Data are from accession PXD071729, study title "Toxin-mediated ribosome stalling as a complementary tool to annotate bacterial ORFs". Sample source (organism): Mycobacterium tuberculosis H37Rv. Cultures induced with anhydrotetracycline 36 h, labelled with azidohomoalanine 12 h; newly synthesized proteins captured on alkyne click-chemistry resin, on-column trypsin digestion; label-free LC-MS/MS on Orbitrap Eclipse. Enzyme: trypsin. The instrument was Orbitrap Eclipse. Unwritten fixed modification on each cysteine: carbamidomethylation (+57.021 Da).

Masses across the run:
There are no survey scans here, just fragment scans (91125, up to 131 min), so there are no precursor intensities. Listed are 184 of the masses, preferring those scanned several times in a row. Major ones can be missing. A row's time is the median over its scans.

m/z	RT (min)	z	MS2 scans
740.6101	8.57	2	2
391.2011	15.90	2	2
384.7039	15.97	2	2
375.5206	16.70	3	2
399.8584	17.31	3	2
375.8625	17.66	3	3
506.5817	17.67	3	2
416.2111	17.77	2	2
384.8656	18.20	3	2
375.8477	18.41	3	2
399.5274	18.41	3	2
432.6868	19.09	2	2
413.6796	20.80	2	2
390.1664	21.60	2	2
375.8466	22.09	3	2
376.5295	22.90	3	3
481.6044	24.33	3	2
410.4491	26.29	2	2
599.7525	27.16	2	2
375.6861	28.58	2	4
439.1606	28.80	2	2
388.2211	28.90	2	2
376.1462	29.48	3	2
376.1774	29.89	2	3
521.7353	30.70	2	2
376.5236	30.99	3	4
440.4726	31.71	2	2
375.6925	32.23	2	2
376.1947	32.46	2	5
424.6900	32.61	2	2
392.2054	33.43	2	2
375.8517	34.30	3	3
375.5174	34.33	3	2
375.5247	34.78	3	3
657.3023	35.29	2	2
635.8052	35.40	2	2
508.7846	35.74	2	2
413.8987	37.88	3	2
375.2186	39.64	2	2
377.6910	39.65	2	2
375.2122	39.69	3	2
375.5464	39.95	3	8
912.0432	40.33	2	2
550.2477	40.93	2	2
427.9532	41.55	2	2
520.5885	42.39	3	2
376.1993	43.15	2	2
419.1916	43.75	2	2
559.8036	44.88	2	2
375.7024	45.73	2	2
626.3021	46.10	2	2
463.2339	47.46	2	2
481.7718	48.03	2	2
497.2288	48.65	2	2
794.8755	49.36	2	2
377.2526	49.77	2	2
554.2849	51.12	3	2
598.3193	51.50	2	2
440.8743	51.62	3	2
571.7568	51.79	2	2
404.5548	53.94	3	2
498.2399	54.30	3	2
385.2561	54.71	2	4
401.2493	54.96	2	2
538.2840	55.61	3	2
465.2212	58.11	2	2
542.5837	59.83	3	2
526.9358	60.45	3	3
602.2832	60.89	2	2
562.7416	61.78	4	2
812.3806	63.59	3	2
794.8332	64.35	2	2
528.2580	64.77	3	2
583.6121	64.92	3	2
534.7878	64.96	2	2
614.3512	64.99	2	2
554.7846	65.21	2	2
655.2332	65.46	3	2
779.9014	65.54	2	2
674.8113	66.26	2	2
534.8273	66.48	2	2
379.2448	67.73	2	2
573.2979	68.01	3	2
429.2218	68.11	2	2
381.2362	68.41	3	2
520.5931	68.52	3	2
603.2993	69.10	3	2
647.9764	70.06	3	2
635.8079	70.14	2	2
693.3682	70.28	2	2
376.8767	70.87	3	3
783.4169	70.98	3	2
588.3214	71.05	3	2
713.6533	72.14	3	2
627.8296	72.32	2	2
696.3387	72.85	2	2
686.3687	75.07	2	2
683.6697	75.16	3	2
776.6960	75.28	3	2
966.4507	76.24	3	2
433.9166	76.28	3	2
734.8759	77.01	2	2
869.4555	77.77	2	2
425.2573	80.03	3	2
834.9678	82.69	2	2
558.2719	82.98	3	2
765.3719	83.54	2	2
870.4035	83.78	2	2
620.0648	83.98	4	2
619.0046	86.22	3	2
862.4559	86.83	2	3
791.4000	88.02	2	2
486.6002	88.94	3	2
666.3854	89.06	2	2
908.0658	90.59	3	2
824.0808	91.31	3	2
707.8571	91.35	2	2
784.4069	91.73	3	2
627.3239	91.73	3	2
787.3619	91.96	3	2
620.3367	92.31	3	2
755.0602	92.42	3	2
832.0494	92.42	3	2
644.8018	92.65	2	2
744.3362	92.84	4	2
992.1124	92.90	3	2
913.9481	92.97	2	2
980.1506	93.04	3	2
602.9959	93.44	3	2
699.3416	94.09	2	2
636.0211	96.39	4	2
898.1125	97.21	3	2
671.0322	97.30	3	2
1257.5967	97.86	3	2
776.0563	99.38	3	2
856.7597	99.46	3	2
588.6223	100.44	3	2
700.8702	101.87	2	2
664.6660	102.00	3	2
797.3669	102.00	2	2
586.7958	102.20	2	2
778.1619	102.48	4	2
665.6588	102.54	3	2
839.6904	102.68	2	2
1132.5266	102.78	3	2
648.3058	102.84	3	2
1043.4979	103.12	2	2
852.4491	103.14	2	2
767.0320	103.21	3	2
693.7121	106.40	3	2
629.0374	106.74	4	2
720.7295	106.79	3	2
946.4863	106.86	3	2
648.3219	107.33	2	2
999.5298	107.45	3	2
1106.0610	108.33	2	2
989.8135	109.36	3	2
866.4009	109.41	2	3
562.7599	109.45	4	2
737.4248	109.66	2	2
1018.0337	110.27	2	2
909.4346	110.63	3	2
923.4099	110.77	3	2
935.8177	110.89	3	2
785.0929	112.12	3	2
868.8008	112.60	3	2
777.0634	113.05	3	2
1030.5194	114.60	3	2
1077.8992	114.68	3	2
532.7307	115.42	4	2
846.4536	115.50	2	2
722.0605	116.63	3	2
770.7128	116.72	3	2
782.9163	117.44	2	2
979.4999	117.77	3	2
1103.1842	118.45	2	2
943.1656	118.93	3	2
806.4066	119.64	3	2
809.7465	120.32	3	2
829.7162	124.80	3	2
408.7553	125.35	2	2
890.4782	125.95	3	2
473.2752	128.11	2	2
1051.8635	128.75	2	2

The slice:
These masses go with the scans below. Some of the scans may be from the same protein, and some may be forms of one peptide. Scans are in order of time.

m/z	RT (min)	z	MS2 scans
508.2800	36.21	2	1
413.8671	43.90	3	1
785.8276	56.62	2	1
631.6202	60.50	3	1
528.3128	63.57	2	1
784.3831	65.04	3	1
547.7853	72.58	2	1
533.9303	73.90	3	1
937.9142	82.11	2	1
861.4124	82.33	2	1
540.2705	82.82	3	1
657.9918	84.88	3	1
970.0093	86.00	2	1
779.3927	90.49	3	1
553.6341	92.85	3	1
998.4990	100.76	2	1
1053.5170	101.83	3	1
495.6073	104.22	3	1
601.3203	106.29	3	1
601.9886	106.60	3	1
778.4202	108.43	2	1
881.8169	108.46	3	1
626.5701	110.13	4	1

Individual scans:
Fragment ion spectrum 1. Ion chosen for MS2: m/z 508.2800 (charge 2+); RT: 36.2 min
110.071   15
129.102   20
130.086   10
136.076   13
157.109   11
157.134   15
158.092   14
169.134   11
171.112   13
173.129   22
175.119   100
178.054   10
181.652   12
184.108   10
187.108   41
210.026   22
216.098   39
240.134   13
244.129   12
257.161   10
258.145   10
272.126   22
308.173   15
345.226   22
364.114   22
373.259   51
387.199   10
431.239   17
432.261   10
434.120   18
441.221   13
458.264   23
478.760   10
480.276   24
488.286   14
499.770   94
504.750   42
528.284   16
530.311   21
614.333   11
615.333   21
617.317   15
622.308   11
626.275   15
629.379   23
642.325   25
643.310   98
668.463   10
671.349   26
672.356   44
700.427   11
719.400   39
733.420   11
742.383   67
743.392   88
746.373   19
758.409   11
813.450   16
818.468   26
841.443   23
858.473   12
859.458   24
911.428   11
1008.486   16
Peaks accounted for:
175.119 → y(1)
373.259 → y(3)
488.286 → y(4)
617.317 → y(5)
746.373 → y(6)
859.458 → y(7)
528.284 → b(4)
643.310 → b(5)
742.383 → b(6)
841.443 → b(7)
157.109 → y(1)-H2O
158.092 → y(1)-NH3
257.161 → y(2)-NH3
626.275 → b(5)-NH3
813.450 → a(7)
499.770 → parent-NH3++
Call: RIEEDVVR (firm, 99%)
Source protein: Shikimate kinase (aroK, P9WPY3)

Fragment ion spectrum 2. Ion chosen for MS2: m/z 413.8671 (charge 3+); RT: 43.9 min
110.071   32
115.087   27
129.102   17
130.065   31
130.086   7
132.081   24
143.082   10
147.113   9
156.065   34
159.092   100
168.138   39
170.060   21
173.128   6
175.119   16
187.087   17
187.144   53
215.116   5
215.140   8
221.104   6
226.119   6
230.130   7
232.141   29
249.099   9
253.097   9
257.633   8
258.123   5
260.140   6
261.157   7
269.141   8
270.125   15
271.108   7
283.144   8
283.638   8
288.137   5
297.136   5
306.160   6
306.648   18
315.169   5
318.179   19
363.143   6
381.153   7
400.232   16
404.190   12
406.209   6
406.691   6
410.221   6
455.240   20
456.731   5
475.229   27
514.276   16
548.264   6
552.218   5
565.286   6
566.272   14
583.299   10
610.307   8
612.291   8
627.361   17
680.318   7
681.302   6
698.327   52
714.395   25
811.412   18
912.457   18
Peaks accounted for:
175.119 → y(1)
232.141 → y(2)
404.190 → y(4)
475.229 → y(5)
612.291 → y(6)
306.648 → y(6)++
406.691 → y(8)++
215.116 → y(2)-NH3
297.136 → b(2)-H2O
410.221 → b(3)-H2O
610.307 → b(5)-H2O
400.232 → a(3)
381.153 → int. HAGD
110.071 → imm H
159.092 → imm W
Call: QWLAEHAGDGR (firm, 99%)
Source protein: DNA polymerase I (polA, P9WNU5)
Further peaks fit a co-eluting peptide: AAWTIDQHGNK, 3+, precursor 414.21. Ions: b(2) 143.082, y(1) 147.113, y(2) 261.157, y(3) 318.179, y(4) 455.240, y(5) 583.299, y(6) 698.327, y(7) 811.412, y(8) 912.457

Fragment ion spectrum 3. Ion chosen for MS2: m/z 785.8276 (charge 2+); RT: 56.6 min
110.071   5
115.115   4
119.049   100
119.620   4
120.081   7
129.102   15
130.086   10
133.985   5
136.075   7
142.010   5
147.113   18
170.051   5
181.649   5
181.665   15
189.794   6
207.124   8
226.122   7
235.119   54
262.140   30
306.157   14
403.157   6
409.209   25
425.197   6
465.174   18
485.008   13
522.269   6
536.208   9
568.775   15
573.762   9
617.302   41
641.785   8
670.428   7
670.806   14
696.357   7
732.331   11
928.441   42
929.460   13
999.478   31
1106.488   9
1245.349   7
Peaks accounted for: nothing assigned
Call: unidentified

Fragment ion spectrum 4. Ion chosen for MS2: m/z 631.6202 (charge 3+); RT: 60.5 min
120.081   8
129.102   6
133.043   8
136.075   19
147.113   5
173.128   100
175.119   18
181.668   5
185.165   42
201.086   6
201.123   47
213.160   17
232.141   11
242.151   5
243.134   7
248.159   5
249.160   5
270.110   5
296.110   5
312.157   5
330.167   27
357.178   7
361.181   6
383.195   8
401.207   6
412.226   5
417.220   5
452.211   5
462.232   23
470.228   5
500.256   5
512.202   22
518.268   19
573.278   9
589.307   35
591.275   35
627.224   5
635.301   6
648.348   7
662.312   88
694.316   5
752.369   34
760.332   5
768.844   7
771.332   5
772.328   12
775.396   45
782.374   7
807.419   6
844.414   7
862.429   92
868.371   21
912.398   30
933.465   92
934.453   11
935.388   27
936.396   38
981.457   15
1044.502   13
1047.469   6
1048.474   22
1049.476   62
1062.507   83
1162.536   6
Peaks accounted for:
175.119 → y(1)
417.220 → y(3)
518.268 → y(4)
589.307 → y(5)
752.369 → y(6)
912.398 → y(7)
768.844 → y(13)++
242.151 → b(2)
357.178 → b(3)
868.371 → b(8)
981.457 → b(9)
500.256 → y(4)-H2O
760.332 → y(13)-NH3++
133.043 → imm C(cam)
136.075 → imm Y
Call: LQDPPSDDICYATQNR (firm, 99%)
Source protein: 4-hydroxy-3-methylbut-2-enyl diphosphate reductase 2 (ispH2, P9WKG1)

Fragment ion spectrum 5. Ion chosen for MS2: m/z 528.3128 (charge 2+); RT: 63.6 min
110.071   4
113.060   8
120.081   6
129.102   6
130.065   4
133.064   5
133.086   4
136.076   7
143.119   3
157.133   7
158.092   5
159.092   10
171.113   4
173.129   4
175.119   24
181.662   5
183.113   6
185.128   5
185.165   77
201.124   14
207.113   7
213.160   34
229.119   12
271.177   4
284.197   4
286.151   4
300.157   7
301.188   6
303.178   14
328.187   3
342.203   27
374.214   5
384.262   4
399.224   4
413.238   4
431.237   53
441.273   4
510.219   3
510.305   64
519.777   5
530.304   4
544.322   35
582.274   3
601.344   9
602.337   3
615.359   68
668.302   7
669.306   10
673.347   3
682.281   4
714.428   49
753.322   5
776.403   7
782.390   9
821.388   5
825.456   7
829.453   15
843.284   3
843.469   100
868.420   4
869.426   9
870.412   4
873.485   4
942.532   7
Peaks accounted for:
175.119 → y(1)
303.178 → y(3)
374.214 → y(4)
431.237 → y(5)
544.322 → y(6)
615.359 → y(7)
714.428 → y(8)
843.469 → y(9)
942.532 → y(10)
213.160 → b(2)
342.203 → b(3)
441.273 → b(4)
158.092 → y(1)-NH3
286.151 → y(3)-NH3
825.456 → y(9)-H2O
413.238 → y(9)-H2O++
185.165 → a(2)
143.119 → int. VA-CO
157.133 → int. AL-CO
171.113 → int. VA
185.128 → int. AL
201.124 → int. VE-CO
229.119 → int. VE
284.197 → int. VAL
300.157 → int. EVA
328.187 → int. VEV
399.224 → int. VEVA
Call: LVEVALGAGAR (firm, 99%)
Source protein: 4-hydroxy-3-methylbut-2-enyl diphosphate reductase 2 (ispH2, P9WKG1)

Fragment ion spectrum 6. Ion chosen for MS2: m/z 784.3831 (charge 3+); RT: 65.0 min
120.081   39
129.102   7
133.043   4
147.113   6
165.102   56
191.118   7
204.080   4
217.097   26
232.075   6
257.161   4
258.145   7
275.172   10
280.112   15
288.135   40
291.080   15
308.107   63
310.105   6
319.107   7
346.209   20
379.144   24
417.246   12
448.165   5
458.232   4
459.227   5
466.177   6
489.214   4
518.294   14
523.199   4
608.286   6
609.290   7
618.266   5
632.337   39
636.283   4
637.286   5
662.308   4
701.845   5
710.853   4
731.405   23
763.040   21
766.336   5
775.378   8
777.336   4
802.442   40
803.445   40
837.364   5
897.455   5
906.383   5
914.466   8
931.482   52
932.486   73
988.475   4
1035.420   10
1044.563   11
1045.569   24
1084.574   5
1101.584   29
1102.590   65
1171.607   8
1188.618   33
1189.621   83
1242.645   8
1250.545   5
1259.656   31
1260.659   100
Peaks accounted for:
837.364 → y(7)
932.486 → b(8)
1188.618 → b(12)
257.161 → y(2)-NH3
914.466 → b(8)-H2O
458.232 → b(8)-NH3++
120.081 → imm F
1189.621 → b(12) iso1
Call: DRLFDTLAAAGGPEVDEGFDVR isolated at M+1 (tentative, 45%)
Source protein: DNA polymerase I (polA, P9WNU5), if the peptide is right

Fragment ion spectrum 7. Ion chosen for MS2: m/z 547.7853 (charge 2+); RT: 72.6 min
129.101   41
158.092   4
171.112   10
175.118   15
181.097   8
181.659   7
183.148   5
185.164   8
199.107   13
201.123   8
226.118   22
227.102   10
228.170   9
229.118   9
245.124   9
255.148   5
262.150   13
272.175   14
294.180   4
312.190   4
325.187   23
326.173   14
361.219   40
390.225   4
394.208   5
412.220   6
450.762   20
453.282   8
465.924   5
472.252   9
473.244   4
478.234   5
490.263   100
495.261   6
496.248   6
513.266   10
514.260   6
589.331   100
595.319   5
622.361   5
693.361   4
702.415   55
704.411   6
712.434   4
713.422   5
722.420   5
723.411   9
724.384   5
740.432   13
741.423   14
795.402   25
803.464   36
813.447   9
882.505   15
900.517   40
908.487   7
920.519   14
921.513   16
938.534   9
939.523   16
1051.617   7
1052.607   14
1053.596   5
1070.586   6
Peaks accounted for:
175.118 → y(1)
595.319 → y(5)
795.402 → y(7)
908.487 → y(8)
158.092 → y(1)-NH3
272.175 → a(2)
Call: WIAEYGSLR (fair, 80%)
Source protein: DNA polymerase I (polA, P9WNU5), if the peptide is right
Further peaks fit a co-eluting peptide: KVPQVSTPTLVEVSR, 3+, precursor 547.32. Ions: b(2) 228.170, y(2) 262.150, y(3) 361.219, b(4) 453.282, y(4) 490.263, y(5) 589.331, y(6) 702.415, b(7) 740.432, y(7) 803.464, y(8) 900.517, b(9) 938.534, b(10) 1051.617

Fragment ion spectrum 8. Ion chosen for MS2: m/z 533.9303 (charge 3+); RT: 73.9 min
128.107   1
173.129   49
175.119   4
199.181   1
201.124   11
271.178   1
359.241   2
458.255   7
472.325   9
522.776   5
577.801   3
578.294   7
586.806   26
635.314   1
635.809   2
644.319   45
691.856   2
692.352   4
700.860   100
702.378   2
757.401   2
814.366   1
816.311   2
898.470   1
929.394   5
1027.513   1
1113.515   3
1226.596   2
Peaks accounted for:
175.119 → y(1)
Call: DEAPTHIAAAFDVSR (tentative, 60%)
Source protein: DNA polymerase I (polA, P9WNU5), if the peptide is right

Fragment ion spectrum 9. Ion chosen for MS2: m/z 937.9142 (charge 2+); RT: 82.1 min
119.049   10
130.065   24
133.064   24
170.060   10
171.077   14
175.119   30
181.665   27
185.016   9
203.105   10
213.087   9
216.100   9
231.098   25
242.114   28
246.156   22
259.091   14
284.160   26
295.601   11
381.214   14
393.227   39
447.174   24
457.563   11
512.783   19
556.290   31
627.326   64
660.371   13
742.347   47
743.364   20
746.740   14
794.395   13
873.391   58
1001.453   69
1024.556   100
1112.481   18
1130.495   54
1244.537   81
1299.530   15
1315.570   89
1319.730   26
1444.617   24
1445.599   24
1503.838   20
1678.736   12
Peaks accounted for:
175.119 → y(1)
246.156 → y(2)
393.227 → y(3)
556.290 → y(4)
627.326 → y(5)
742.347 → y(6)
873.391 → y(7)
1001.453 → y(8)
1130.495 → y(9)
1244.537 → y(10)
1315.570 → y(11)
1444.617 → y(12)
1112.481 → y(9)-H2O
284.160 → b(3)-H2O
213.087 → int. TE-H2O
231.098 → int. TE
259.091 → int. EE
447.174 → int. STEE
Call: ISTEEANEQMDAYFAR (firm, 99%)
Source protein: DNA polymerase I (polA, P9WNU5)

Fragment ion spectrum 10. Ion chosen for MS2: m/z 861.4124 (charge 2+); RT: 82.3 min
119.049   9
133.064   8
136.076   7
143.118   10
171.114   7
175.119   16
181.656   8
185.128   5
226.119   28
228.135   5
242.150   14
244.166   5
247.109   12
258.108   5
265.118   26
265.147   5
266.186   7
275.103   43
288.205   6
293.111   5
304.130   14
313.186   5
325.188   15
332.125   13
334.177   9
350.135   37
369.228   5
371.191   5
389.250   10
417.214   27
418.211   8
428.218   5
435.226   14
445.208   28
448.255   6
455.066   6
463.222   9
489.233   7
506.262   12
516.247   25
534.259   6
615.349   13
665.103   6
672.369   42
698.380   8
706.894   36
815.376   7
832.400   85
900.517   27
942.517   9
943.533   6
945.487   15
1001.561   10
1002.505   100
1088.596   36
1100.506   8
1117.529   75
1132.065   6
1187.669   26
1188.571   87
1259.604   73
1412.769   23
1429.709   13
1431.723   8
Peaks accounted for:
175.119 → y(1)
288.205 → y(2)
389.250 → y(3)
615.349 → y(5)
672.369 → y(6)
832.400 → y(7)
945.487 → y(8)
1002.505 → y(9)
1117.529 → y(10)
1188.571 → y(11)
1259.604 → y(12)
1429.709 → y(14)
293.111 → b(2)
350.135 → b(3)
463.222 → b(4)
534.259 → b(5)
815.376 → y(7)-NH3
1100.506 → y(10)-NH3
275.103 → b(2)-H2O
332.125 → b(3)-H2O
445.208 → b(4)-H2O
516.247 → b(5)-H2O
265.118 → a(2)
435.226 → a(4)
506.262 → a(5)
143.118 → int. GL-CO
171.114 → int. GL
185.128 → int. LA
242.150 → int. GLA
258.108 → int. AAD
313.186 → int. GLAA
334.177 → int. YGL
371.191 → int. LAAD
136.076 → imm Y
Call: EYGLAADGICGPETLR (firm, 99%)
Source protein: N-acetylmuramoyl-L-alanine amidase CwlM (cwlM, L7N653)

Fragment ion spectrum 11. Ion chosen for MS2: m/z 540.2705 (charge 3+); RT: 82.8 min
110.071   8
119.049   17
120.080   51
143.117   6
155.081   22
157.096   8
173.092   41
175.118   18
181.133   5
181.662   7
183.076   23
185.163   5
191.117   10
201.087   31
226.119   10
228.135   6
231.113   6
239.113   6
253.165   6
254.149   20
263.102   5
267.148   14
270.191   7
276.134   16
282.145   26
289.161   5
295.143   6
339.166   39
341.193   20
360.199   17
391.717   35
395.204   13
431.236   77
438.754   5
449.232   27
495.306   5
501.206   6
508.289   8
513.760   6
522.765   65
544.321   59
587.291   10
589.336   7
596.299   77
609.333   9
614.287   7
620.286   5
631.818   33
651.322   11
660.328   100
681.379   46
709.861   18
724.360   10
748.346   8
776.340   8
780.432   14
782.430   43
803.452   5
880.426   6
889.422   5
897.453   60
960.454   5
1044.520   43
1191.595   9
Peaks accounted for:
175.118 → y(1)
289.161 → y(2)
360.199 → y(3)
431.236 → y(4)
544.321 → y(5)
681.379 → y(6)
341.193 → y(6)++
782.430 → y(7)
391.717 → y(7)++
897.453 → y(8)
449.232 → y(8)++
1044.520 → y(9)
522.765 → y(9)++
1191.595 → y(10)
596.299 → y(10)++
631.818 → y(11)++
660.328 → y(12)++
709.861 → y(13)++
201.087 → b(2)
880.426 → y(8)-NH3
513.760 → y(9)-H2O++
587.291 → y(10)-H2O++
651.322 → y(12)-H2O++
183.076 → b(2)-H2O
282.145 → b(3)-H2O
339.166 → b(4)-H2O
173.092 → a(2)
157.096 → int. VG
228.135 → int. AVG
239.113 → int. TH
263.102 → int. FD
267.148 → int. FF-CO
276.134 → int. GAF
295.143 → int. FF
501.206 → int. FDTH
110.071 → imm H
120.080 → imm F
Call: EAVGAFFDTHIAANR (firm, 99%)
Source protein: Conserved protein (Rv0760c, I6WZD7)

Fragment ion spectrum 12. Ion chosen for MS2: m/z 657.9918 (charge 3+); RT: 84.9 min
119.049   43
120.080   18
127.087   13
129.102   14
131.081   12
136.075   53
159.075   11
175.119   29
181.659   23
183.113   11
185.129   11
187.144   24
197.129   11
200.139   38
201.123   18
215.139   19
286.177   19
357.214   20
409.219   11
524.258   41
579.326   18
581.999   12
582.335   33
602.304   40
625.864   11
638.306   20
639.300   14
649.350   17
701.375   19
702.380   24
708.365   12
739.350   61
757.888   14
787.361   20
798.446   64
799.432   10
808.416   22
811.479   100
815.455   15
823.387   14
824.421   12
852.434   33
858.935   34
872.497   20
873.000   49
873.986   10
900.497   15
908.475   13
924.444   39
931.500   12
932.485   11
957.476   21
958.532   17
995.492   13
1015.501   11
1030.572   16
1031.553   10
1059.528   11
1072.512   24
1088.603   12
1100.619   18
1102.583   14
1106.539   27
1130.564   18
Peaks accounted for:
175.119 → y(1)
524.258 → y(4)
638.306 → y(5)
739.350 → y(6)
852.434 → y(7)
1015.501 → y(8)
1072.512 → y(9)
787.361 → b(7)
957.476 → b(9)
136.075 → imm Y
Call: M[+15.9949]PTVQVDIGYITNPHDR (firm, 99%)
Source protein: N-acetylmuramoyl-L-alanine amidase CwlM (cwlM, L7N653)
Further peaks fit a co-eluting peptide: TLAAFPVAAAQVR, 2+, precursor 657.88. Ions: b(2) 215.139, b(3) 286.177, b(4) 357.214, y(8) 811.479, y(11) 1100.619

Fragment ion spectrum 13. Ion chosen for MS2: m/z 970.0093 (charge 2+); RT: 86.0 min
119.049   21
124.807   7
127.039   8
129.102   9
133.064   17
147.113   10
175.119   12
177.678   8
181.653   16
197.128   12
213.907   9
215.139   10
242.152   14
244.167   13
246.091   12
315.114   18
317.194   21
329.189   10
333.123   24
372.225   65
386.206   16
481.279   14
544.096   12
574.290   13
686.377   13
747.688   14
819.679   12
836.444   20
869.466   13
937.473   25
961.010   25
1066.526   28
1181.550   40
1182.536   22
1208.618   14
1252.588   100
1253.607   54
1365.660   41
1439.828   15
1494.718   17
Peaks accounted for: nothing assigned
Call: no confident match

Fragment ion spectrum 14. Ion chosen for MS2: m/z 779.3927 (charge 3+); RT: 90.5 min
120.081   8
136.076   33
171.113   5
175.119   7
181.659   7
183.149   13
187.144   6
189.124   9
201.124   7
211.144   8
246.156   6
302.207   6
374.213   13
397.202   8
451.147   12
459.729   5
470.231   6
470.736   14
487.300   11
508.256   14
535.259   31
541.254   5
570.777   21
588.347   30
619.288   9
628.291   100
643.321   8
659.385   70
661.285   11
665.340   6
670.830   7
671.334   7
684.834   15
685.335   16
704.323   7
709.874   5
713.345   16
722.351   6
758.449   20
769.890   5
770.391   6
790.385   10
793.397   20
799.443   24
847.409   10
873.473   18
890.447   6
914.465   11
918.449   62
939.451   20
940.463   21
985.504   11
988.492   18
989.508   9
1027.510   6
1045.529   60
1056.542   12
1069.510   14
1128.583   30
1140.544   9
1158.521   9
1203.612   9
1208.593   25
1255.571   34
Peaks accounted for:
175.119 → y(1)
246.156 → y(2)
374.213 → y(3)
487.300 → y(4)
588.347 → y(5)
659.385 → y(6)
758.449 → y(7)
873.473 → y(8)
1045.529 → y(10)
1208.593 → y(11)
709.874 → y(13)++
643.321 → b(5)
790.385 → b(6)
847.409 → b(7)
918.449 → b(8)
459.729 → b(8)++
508.256 → b(9)++
1128.583 → b(10)
1027.510 → y(10)-H2O
187.144 → a(2)
890.447 → a(8)
171.113 → int. VA
183.149 → int. PL-CO
211.144 → int. PL
451.147 → int. YGDD
661.285 → int. PLYGDD
120.081 → imm F
136.076 → imm Y
Call: TLYHQFGAPLYGDDVATLQAR (firm, 99%)
Source protein: N-acetylmuramoyl-L-alanine amidase CwlM (cwlM, L7N653)
Further peaks fit a co-eluting peptide: HRLEEGAFEADLGL, 2+, precursor 778.89. Ions: y(2) 189.124, y(3) 302.207, b(5) 665.340, b(7) 793.397, b(8) 940.463, b(9) 1069.510, b(10) 1140.544, b(11) 1255.571

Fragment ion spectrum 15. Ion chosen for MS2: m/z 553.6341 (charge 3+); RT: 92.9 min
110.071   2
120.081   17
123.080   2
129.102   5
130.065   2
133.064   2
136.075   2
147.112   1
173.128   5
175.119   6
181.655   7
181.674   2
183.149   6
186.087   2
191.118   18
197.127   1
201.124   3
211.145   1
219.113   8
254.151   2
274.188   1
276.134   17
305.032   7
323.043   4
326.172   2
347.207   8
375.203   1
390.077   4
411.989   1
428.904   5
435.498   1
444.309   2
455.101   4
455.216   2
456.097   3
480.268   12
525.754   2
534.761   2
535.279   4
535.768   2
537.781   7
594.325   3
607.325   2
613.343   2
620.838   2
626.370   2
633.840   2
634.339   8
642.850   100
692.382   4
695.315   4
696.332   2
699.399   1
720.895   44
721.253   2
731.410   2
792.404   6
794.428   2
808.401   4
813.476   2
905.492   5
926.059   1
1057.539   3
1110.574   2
Peaks accounted for:
175.119 → y(1)
444.309 → y(3)
731.410 → y(6)
480.268 → y(8)++
537.781 → y(9)++
594.325 → y(10)++
642.850 → y(11)++
692.382 → y(12)++
720.895 → y(13)++
794.428 → y(14)++
219.113 → b(2)
276.134 → b(3)
375.203 → b(4)
613.343 → y(5)-NH3
1057.539 → y(9)-NH3
633.840 → y(11)-H2O++
634.339 → y(11)-NH3++
191.118 → a(2)
347.207 → a(4)
173.128 → int. VT-CO
183.149 → int. PI-CO
197.127 → int. VP
201.124 → int. VT
211.145 → int. PI
254.151 → int. GVP
326.172 → int. PID
455.216 → int. PIDE
120.081 → imm F
Call: AFGVPIDEVTGELRR (firm, 99%)
Source protein: DNA polymerase I (polA, P9WNU5)

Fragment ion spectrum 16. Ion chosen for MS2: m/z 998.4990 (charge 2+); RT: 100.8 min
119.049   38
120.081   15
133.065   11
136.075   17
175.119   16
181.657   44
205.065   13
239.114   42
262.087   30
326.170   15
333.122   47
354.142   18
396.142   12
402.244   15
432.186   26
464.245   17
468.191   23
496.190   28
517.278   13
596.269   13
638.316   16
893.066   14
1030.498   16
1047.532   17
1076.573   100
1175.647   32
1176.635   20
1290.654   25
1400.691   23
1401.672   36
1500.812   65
Peaks accounted for:
175.119 → y(1)
638.316 → y(6)
1076.573 → y(10)
1175.647 → y(11)
1290.654 → y(12)
1500.812 → y(14)
205.065 → b(2)
262.087 → b(3)
333.122 → b(4)
496.190 → b(5)
432.186 → b(5)-CH4SO
468.191 → a(5)
326.170 → int. PLD
136.075 → imm Y
Call: M[+15.9949]GGAYPLDVPLEVSVGYGR (firm, 99%)
Source protein: DNA polymerase I (polA, P9WNU5)

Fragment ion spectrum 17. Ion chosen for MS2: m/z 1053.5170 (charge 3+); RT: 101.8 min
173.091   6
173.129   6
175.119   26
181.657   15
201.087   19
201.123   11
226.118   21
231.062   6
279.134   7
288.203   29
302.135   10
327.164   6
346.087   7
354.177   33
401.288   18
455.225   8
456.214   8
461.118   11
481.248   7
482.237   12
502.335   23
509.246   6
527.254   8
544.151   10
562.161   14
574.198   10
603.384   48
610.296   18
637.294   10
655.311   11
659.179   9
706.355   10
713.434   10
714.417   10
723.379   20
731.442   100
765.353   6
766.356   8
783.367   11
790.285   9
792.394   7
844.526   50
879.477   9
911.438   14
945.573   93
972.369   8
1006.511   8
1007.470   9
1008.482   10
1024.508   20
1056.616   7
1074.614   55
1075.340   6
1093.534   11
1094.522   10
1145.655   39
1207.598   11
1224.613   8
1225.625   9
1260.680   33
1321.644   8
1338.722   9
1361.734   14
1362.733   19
Peaks accounted for:
175.119 → y(1)
288.203 → y(2)
401.288 → y(3)
502.335 → y(4)
603.384 → y(5)
731.442 → y(6)
844.526 → y(7)
945.573 → y(8)
1074.614 → y(9)
1145.655 → y(10)
1260.680 → y(11)
1361.734 → y(12)
201.087 → b(2)
302.135 → b(3)
655.311 → b(6)
783.367 → b(7)
1024.508 → b(9)
1224.613 → b(11)
713.434 → y(6)-H2O
714.417 → y(6)-NH3
1056.616 → y(9)-H2O
637.294 → b(6)-H2O
765.353 → b(7)-H2O
1007.470 → b(9)-NH3
1093.534 → b(10)-H2O
1094.522 → b(10)-NH3
1207.598 → b(11)-NH3
173.091 → a(2)
173.129 → int. LS-CO
201.123 → int. LS
226.118 → int. PQ
231.062 → int. DD
327.164 → int. TPQ
346.087 → int. DDD
354.177 → int. PQQ
455.225 → int. TPQQ
461.118 → int. DDDD
482.237 → int. PQQQ
610.296 → int. PQQQQ
723.379 → int. PQQQQL
1225.625 → b(11) iso1
1362.733 → y(12) iso1
Call: AETPQQQQLSLLDDDDTDAETIQTTILR (firm, 99%)
Source protein: DNA polymerase I (polA, P9WNU5)

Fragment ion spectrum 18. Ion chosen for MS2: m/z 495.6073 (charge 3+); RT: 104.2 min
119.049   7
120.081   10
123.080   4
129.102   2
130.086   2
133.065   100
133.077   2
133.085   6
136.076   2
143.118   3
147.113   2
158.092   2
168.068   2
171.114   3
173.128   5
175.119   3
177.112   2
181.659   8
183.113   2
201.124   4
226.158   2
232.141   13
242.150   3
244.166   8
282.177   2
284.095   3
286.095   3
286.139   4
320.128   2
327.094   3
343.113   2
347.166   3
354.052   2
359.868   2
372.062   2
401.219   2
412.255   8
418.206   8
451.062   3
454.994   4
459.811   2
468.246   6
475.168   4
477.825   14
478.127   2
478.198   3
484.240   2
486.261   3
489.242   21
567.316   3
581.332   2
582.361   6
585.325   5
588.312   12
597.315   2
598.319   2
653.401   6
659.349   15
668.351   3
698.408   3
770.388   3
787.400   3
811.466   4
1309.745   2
Peaks accounted for:
175.119 → y(1)
232.141 → y(2)
347.166 → y(3)
418.206 → y(4)
489.242 → y(5)
588.312 → y(6)
659.349 → y(7)
787.400 → y(8)
201.124 → b(2)
585.325 → b(6)
698.408 → b(7)
158.092 → y(1)-NH3
770.388 → y(8)-NH3
183.113 → b(2)-H2O
567.316 → b(6)-H2O
173.128 → a(2)
242.150 → int. AVA
286.139 → int. DGL
412.255 → int. GLLQ
Call: VTVDGLLQAVAADGR (firm, 99%)
Source protein: DNA polymerase I (polA, P9WNU5)

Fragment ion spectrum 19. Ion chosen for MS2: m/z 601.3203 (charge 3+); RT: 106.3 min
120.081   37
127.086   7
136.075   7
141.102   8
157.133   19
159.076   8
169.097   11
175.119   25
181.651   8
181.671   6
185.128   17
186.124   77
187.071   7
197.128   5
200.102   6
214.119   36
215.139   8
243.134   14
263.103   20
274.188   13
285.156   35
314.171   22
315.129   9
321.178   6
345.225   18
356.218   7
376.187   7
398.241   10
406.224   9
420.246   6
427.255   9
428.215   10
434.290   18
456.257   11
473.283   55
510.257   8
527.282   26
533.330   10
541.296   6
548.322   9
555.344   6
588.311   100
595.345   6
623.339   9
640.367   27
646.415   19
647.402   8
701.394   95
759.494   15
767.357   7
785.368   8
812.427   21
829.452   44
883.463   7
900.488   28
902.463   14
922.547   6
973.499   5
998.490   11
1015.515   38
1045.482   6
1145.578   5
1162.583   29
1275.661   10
Peaks accounted for:
175.119 → y(1)
274.188 → y(2)
345.225 → y(3)
473.283 → y(4)
588.311 → y(5)
701.394 → y(6)
829.452 → y(7)
900.488 → y(8)
1015.515 → y(9)
1162.583 → y(10)
1275.661 → y(11)
214.119 → b(2)
285.156 → b(3)
398.241 → b(4)
527.282 → b(5)
640.367 → b(6)
902.463 → b(8)
973.499 → b(9)
456.257 → y(4)-NH3
812.427 → y(7)-NH3
406.224 → y(7)-H2O++
883.463 → y(8)-NH3
998.490 → y(9)-NH3
510.257 → b(5)-NH3
623.339 → b(6)-NH3
186.124 → a(2)
157.133 → int. AL-CO
159.076 → int. DA-CO
185.128 → int. AL
187.071 → int. DA
200.102 → int. AQ
215.139 → int. LE-CO
243.134 → int. LE
263.103 → int. FD
314.171 → int. ALE
315.129 → int. DAQ
356.218 → int. LEL
376.187 → int. LFD
427.255 → int. ALEL
428.215 → int. DAQL
120.081 → imm F
Call: NVALELFDAQLDQAVR (firm, 99%)
Source protein: N-acetylmuramoyl-L-alanine amidase CwlM (cwlM, L7N653)

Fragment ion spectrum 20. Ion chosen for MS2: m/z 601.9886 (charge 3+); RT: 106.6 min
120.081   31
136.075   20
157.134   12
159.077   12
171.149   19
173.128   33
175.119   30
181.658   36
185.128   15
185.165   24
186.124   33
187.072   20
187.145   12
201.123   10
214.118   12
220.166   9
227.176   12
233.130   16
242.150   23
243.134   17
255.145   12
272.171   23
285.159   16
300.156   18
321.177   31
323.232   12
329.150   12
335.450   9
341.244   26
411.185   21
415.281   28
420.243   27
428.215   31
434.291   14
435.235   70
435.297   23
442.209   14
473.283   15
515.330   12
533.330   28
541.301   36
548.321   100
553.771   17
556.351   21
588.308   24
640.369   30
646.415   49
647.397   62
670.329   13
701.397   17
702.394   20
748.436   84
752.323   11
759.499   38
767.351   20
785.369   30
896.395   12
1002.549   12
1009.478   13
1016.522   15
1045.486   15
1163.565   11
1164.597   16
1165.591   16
Peaks accounted for:
175.119 → y(1)
272.171 → y(2)
435.235 → y(3)
548.321 → y(4)
647.397 → y(5)
748.436 → y(6)
1164.597 → y(10)
187.072 → b(2)
300.156 → b(3)
428.215 → b(4)
541.301 → b(5)
640.369 → b(6)
255.145 → y(2)-NH3
411.185 → b(4)-NH3
159.077 → a(2)
136.075 → imm Y
1165.591 → y(10) iso1
Call: DALQLVSDDVTVLYPR (firm, 99%)
Source protein: DNA polymerase I (polA, P9WNU5)
Further peaks fit a co-eluting peptide: NVALELFDAQLDQAVR, 3+, precursor 601.32. Ions: b(2) 214.118, b(3) 285.159, y(4) 473.283, y(5) 588.308, y(6) 701.397

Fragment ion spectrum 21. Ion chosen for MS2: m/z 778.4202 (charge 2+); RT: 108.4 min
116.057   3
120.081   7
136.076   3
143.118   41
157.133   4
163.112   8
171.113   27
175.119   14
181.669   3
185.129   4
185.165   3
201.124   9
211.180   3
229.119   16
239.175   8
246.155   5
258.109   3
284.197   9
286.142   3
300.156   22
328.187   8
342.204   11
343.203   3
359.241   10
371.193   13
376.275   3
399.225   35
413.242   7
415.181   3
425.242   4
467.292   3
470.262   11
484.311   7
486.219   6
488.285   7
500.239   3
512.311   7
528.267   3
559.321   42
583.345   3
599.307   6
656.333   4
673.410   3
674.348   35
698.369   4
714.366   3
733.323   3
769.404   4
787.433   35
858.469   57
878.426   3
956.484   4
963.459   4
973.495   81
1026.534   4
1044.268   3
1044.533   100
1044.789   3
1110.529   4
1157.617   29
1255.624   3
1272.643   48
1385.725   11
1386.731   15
Peaks accounted for:
175.119 → y(1)
246.155 → y(2)
359.241 → y(3)
488.285 → y(4)
559.321 → y(5)
674.348 → y(6)
787.433 → y(7)
858.469 → y(8)
973.495 → y(9)
1044.533 → y(10)
1157.617 → y(11)
1272.643 → y(12)
1385.725 → y(13)
171.113 → b(2)
284.197 → b(3)
399.225 → b(4)
512.311 → b(5)
583.345 → b(6)
698.369 → b(7)
769.404 → b(8)
656.333 → y(6)-H2O
1255.624 → y(12)-NH3
143.118 → a(2)
484.311 → a(5)
157.133 → int. LA-CO
185.129 → int. LA
201.124 → int. ID-CO
229.119 → int. ID
258.109 → int. ADA
300.156 → int. DLA
328.187 → int. VID
342.204 → int. IDL
371.193 → int. LADA
413.242 → int. IDLA
415.181 → int. DLAD
1386.731 → y(13) iso1
Call: AVIDLADALDAELAR (firm, 99%)
Source protein: DNA polymerase I (polA, P9WNU5)

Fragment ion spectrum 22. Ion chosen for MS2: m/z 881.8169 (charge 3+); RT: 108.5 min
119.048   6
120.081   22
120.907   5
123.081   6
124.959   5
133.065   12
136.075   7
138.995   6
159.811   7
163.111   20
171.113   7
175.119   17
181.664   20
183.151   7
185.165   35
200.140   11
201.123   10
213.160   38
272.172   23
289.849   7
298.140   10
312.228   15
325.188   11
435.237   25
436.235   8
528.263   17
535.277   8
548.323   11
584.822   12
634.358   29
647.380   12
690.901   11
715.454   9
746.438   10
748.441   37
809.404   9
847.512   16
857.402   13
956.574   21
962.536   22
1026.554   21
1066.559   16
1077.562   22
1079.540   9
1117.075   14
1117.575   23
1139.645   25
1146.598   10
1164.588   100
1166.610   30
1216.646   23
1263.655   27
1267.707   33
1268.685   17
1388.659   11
Against scan 20, this peptide measures about 839.48 Da heavier. The peaks in common include scan 20's y(1), y(2), y(3), y(4), y(6) and y(10). Shifted by that mass: that scan's b(2) to 1026.554 (b(10) here), b(3) to 1139.645 (b(11) here), b(4) to 1267.707 (b(12) here).
Peaks accounted for:
175.119 → y(1)
272.172 → y(2)
435.237 → y(3)
548.323 → y(4)
647.380 → y(5)
748.441 → y(6)
847.512 → y(7)
962.536 → y(8)
1077.562 → y(9)
1164.588 → y(10)
1263.655 → y(11)
1066.559 → y(19)++
1117.075 → y(20)++
1166.610 → y(21)++
213.160 → b(2)
312.228 → b(3)
1026.554 → b(10)
1139.645 → b(11)
1267.707 → b(12)
634.358 → b(12)++
690.901 → b(13)++
1146.598 → y(10)-H2O
185.165 → a(2)
201.123 → int. VT
136.075 → imm Y
1117.575 → y(20)++ iso1
Call: VLVVTGDRDALQLVSDDVTVLYPR (firm, 99%)
Source protein: DNA polymerase I (polA, P9WNU5)

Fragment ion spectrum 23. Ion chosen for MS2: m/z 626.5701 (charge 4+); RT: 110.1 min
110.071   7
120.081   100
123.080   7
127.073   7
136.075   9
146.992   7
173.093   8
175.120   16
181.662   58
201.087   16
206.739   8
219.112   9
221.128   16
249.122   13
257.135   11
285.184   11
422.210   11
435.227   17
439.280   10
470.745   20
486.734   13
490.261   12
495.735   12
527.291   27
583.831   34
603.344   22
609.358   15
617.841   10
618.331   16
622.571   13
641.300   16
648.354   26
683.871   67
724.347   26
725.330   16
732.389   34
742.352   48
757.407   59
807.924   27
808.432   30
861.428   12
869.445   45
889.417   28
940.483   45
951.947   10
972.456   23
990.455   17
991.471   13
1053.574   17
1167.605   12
Peaks accounted for:
175.120 → y(1)
490.261 → y(4)
603.344 → y(5)
732.389 → y(6)
869.445 → y(7)
435.227 → y(7)++
940.483 → y(8)
470.745 → y(8)++
1053.574 → y(9)
527.291 → y(9)++
583.831 → y(10)++
648.354 → y(11)++
683.871 → y(12)++
757.407 → y(13)++
807.924 → y(14)++
641.300 → b(6)
742.352 → b(7)
889.417 → b(8)
990.455 → b(9)
495.735 → b(9)++
724.347 → b(7)-H2O
725.330 → b(7)-NH3
972.456 → b(9)-H2O
486.734 → b(9)-H2O++
173.093 → int. AE-CO
201.087 → int. AE
219.112 → int. FA
221.128 → int. TF-CO
249.122 → int. TF
110.071 → imm H
120.081 → imm F
808.432 → y(14)++ iso1
Call: NDRPTGTFTFAELLAHELSVER (firm, 99%)
Source protein: N-acetylmuramoyl-L-alanine amidase CwlM (cwlM, L7N653)

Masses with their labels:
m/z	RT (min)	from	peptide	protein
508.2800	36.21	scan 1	RIEEDVVR	aroK
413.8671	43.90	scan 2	QWLAEHAGDGR	polA
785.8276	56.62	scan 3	not assigned	-
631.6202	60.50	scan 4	LQDPPSDDICYATQNR	ispH2
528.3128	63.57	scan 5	LVEVALGAGAR	ispH2
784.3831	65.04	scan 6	DRLFDTLAAAGGPEVDEGFDVR isolated at M+1 (only a guess)	polA, if the peptide is right
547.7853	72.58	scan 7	WIAEYGSLR (uncertain)	polA, if the peptide is right
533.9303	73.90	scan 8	DEAPTHIAAAFDVSR (uncertain)	polA, if the peptide is right
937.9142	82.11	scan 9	ISTEEANEQMDAYFAR	polA
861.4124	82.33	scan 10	EYGLAADGICGPETLR	cwlM
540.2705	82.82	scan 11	EAVGAFFDTHIAANR	Conserved protein (I6WZD7)
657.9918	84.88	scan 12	M[+15.9949]PTVQVDIGYITNPHDR	cwlM
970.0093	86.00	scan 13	not assigned	-
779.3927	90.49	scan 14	TLYHQFGAPLYGDDVATLQAR	cwlM
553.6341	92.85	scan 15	AFGVPIDEVTGELRR	polA
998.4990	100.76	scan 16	M[+15.9949]GGAYPLDVPLEVSVGYGR	polA
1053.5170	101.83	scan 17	AETPQQQQLSLLDDDDTDAETIQTTILR	polA
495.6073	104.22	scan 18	VTVDGLLQAVAADGR	polA
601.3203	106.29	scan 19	NVALELFDAQLDQAVR	cwlM
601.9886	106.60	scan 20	DALQLVSDDVTVLYPR	polA
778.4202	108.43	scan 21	AVIDLADALDAELAR	polA
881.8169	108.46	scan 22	VLVVTGDRDALQLVSDDVTVLYPR	polA
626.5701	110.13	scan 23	NDRPTGTFTFAELLAHELSVER	cwlM

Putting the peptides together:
- Scans 2, 9, 15, 16, 17, 18, 20, 21 and 22: 9 peptides of DNA polymerase I (polA, P9WNU5). These scans cover residues 142-165, 328-338, 450-477, 480-494, 614-628, 716-730, 754-769 and 879-897 of its 904 residues. Scans 6, 7 and 8 may belong here too.
- Scans 4 and 5: 2 peptides of 4-hydroxy-3-methylbut-2-enyl diphosphate reductase 2 (ispH2, P9WKG1). These scans cover residues 210-225 and 253-263 of its 335 residues.
- Scans 10, 12, 14, 19 and 23: 5 peptides of N-acetylmuramoyl-L-alanine amidase CwlM (cwlM, L7N653). These scans cover residues 46-61, 94-114, 143-158, 333-349 and 378-399 of its 406 residues.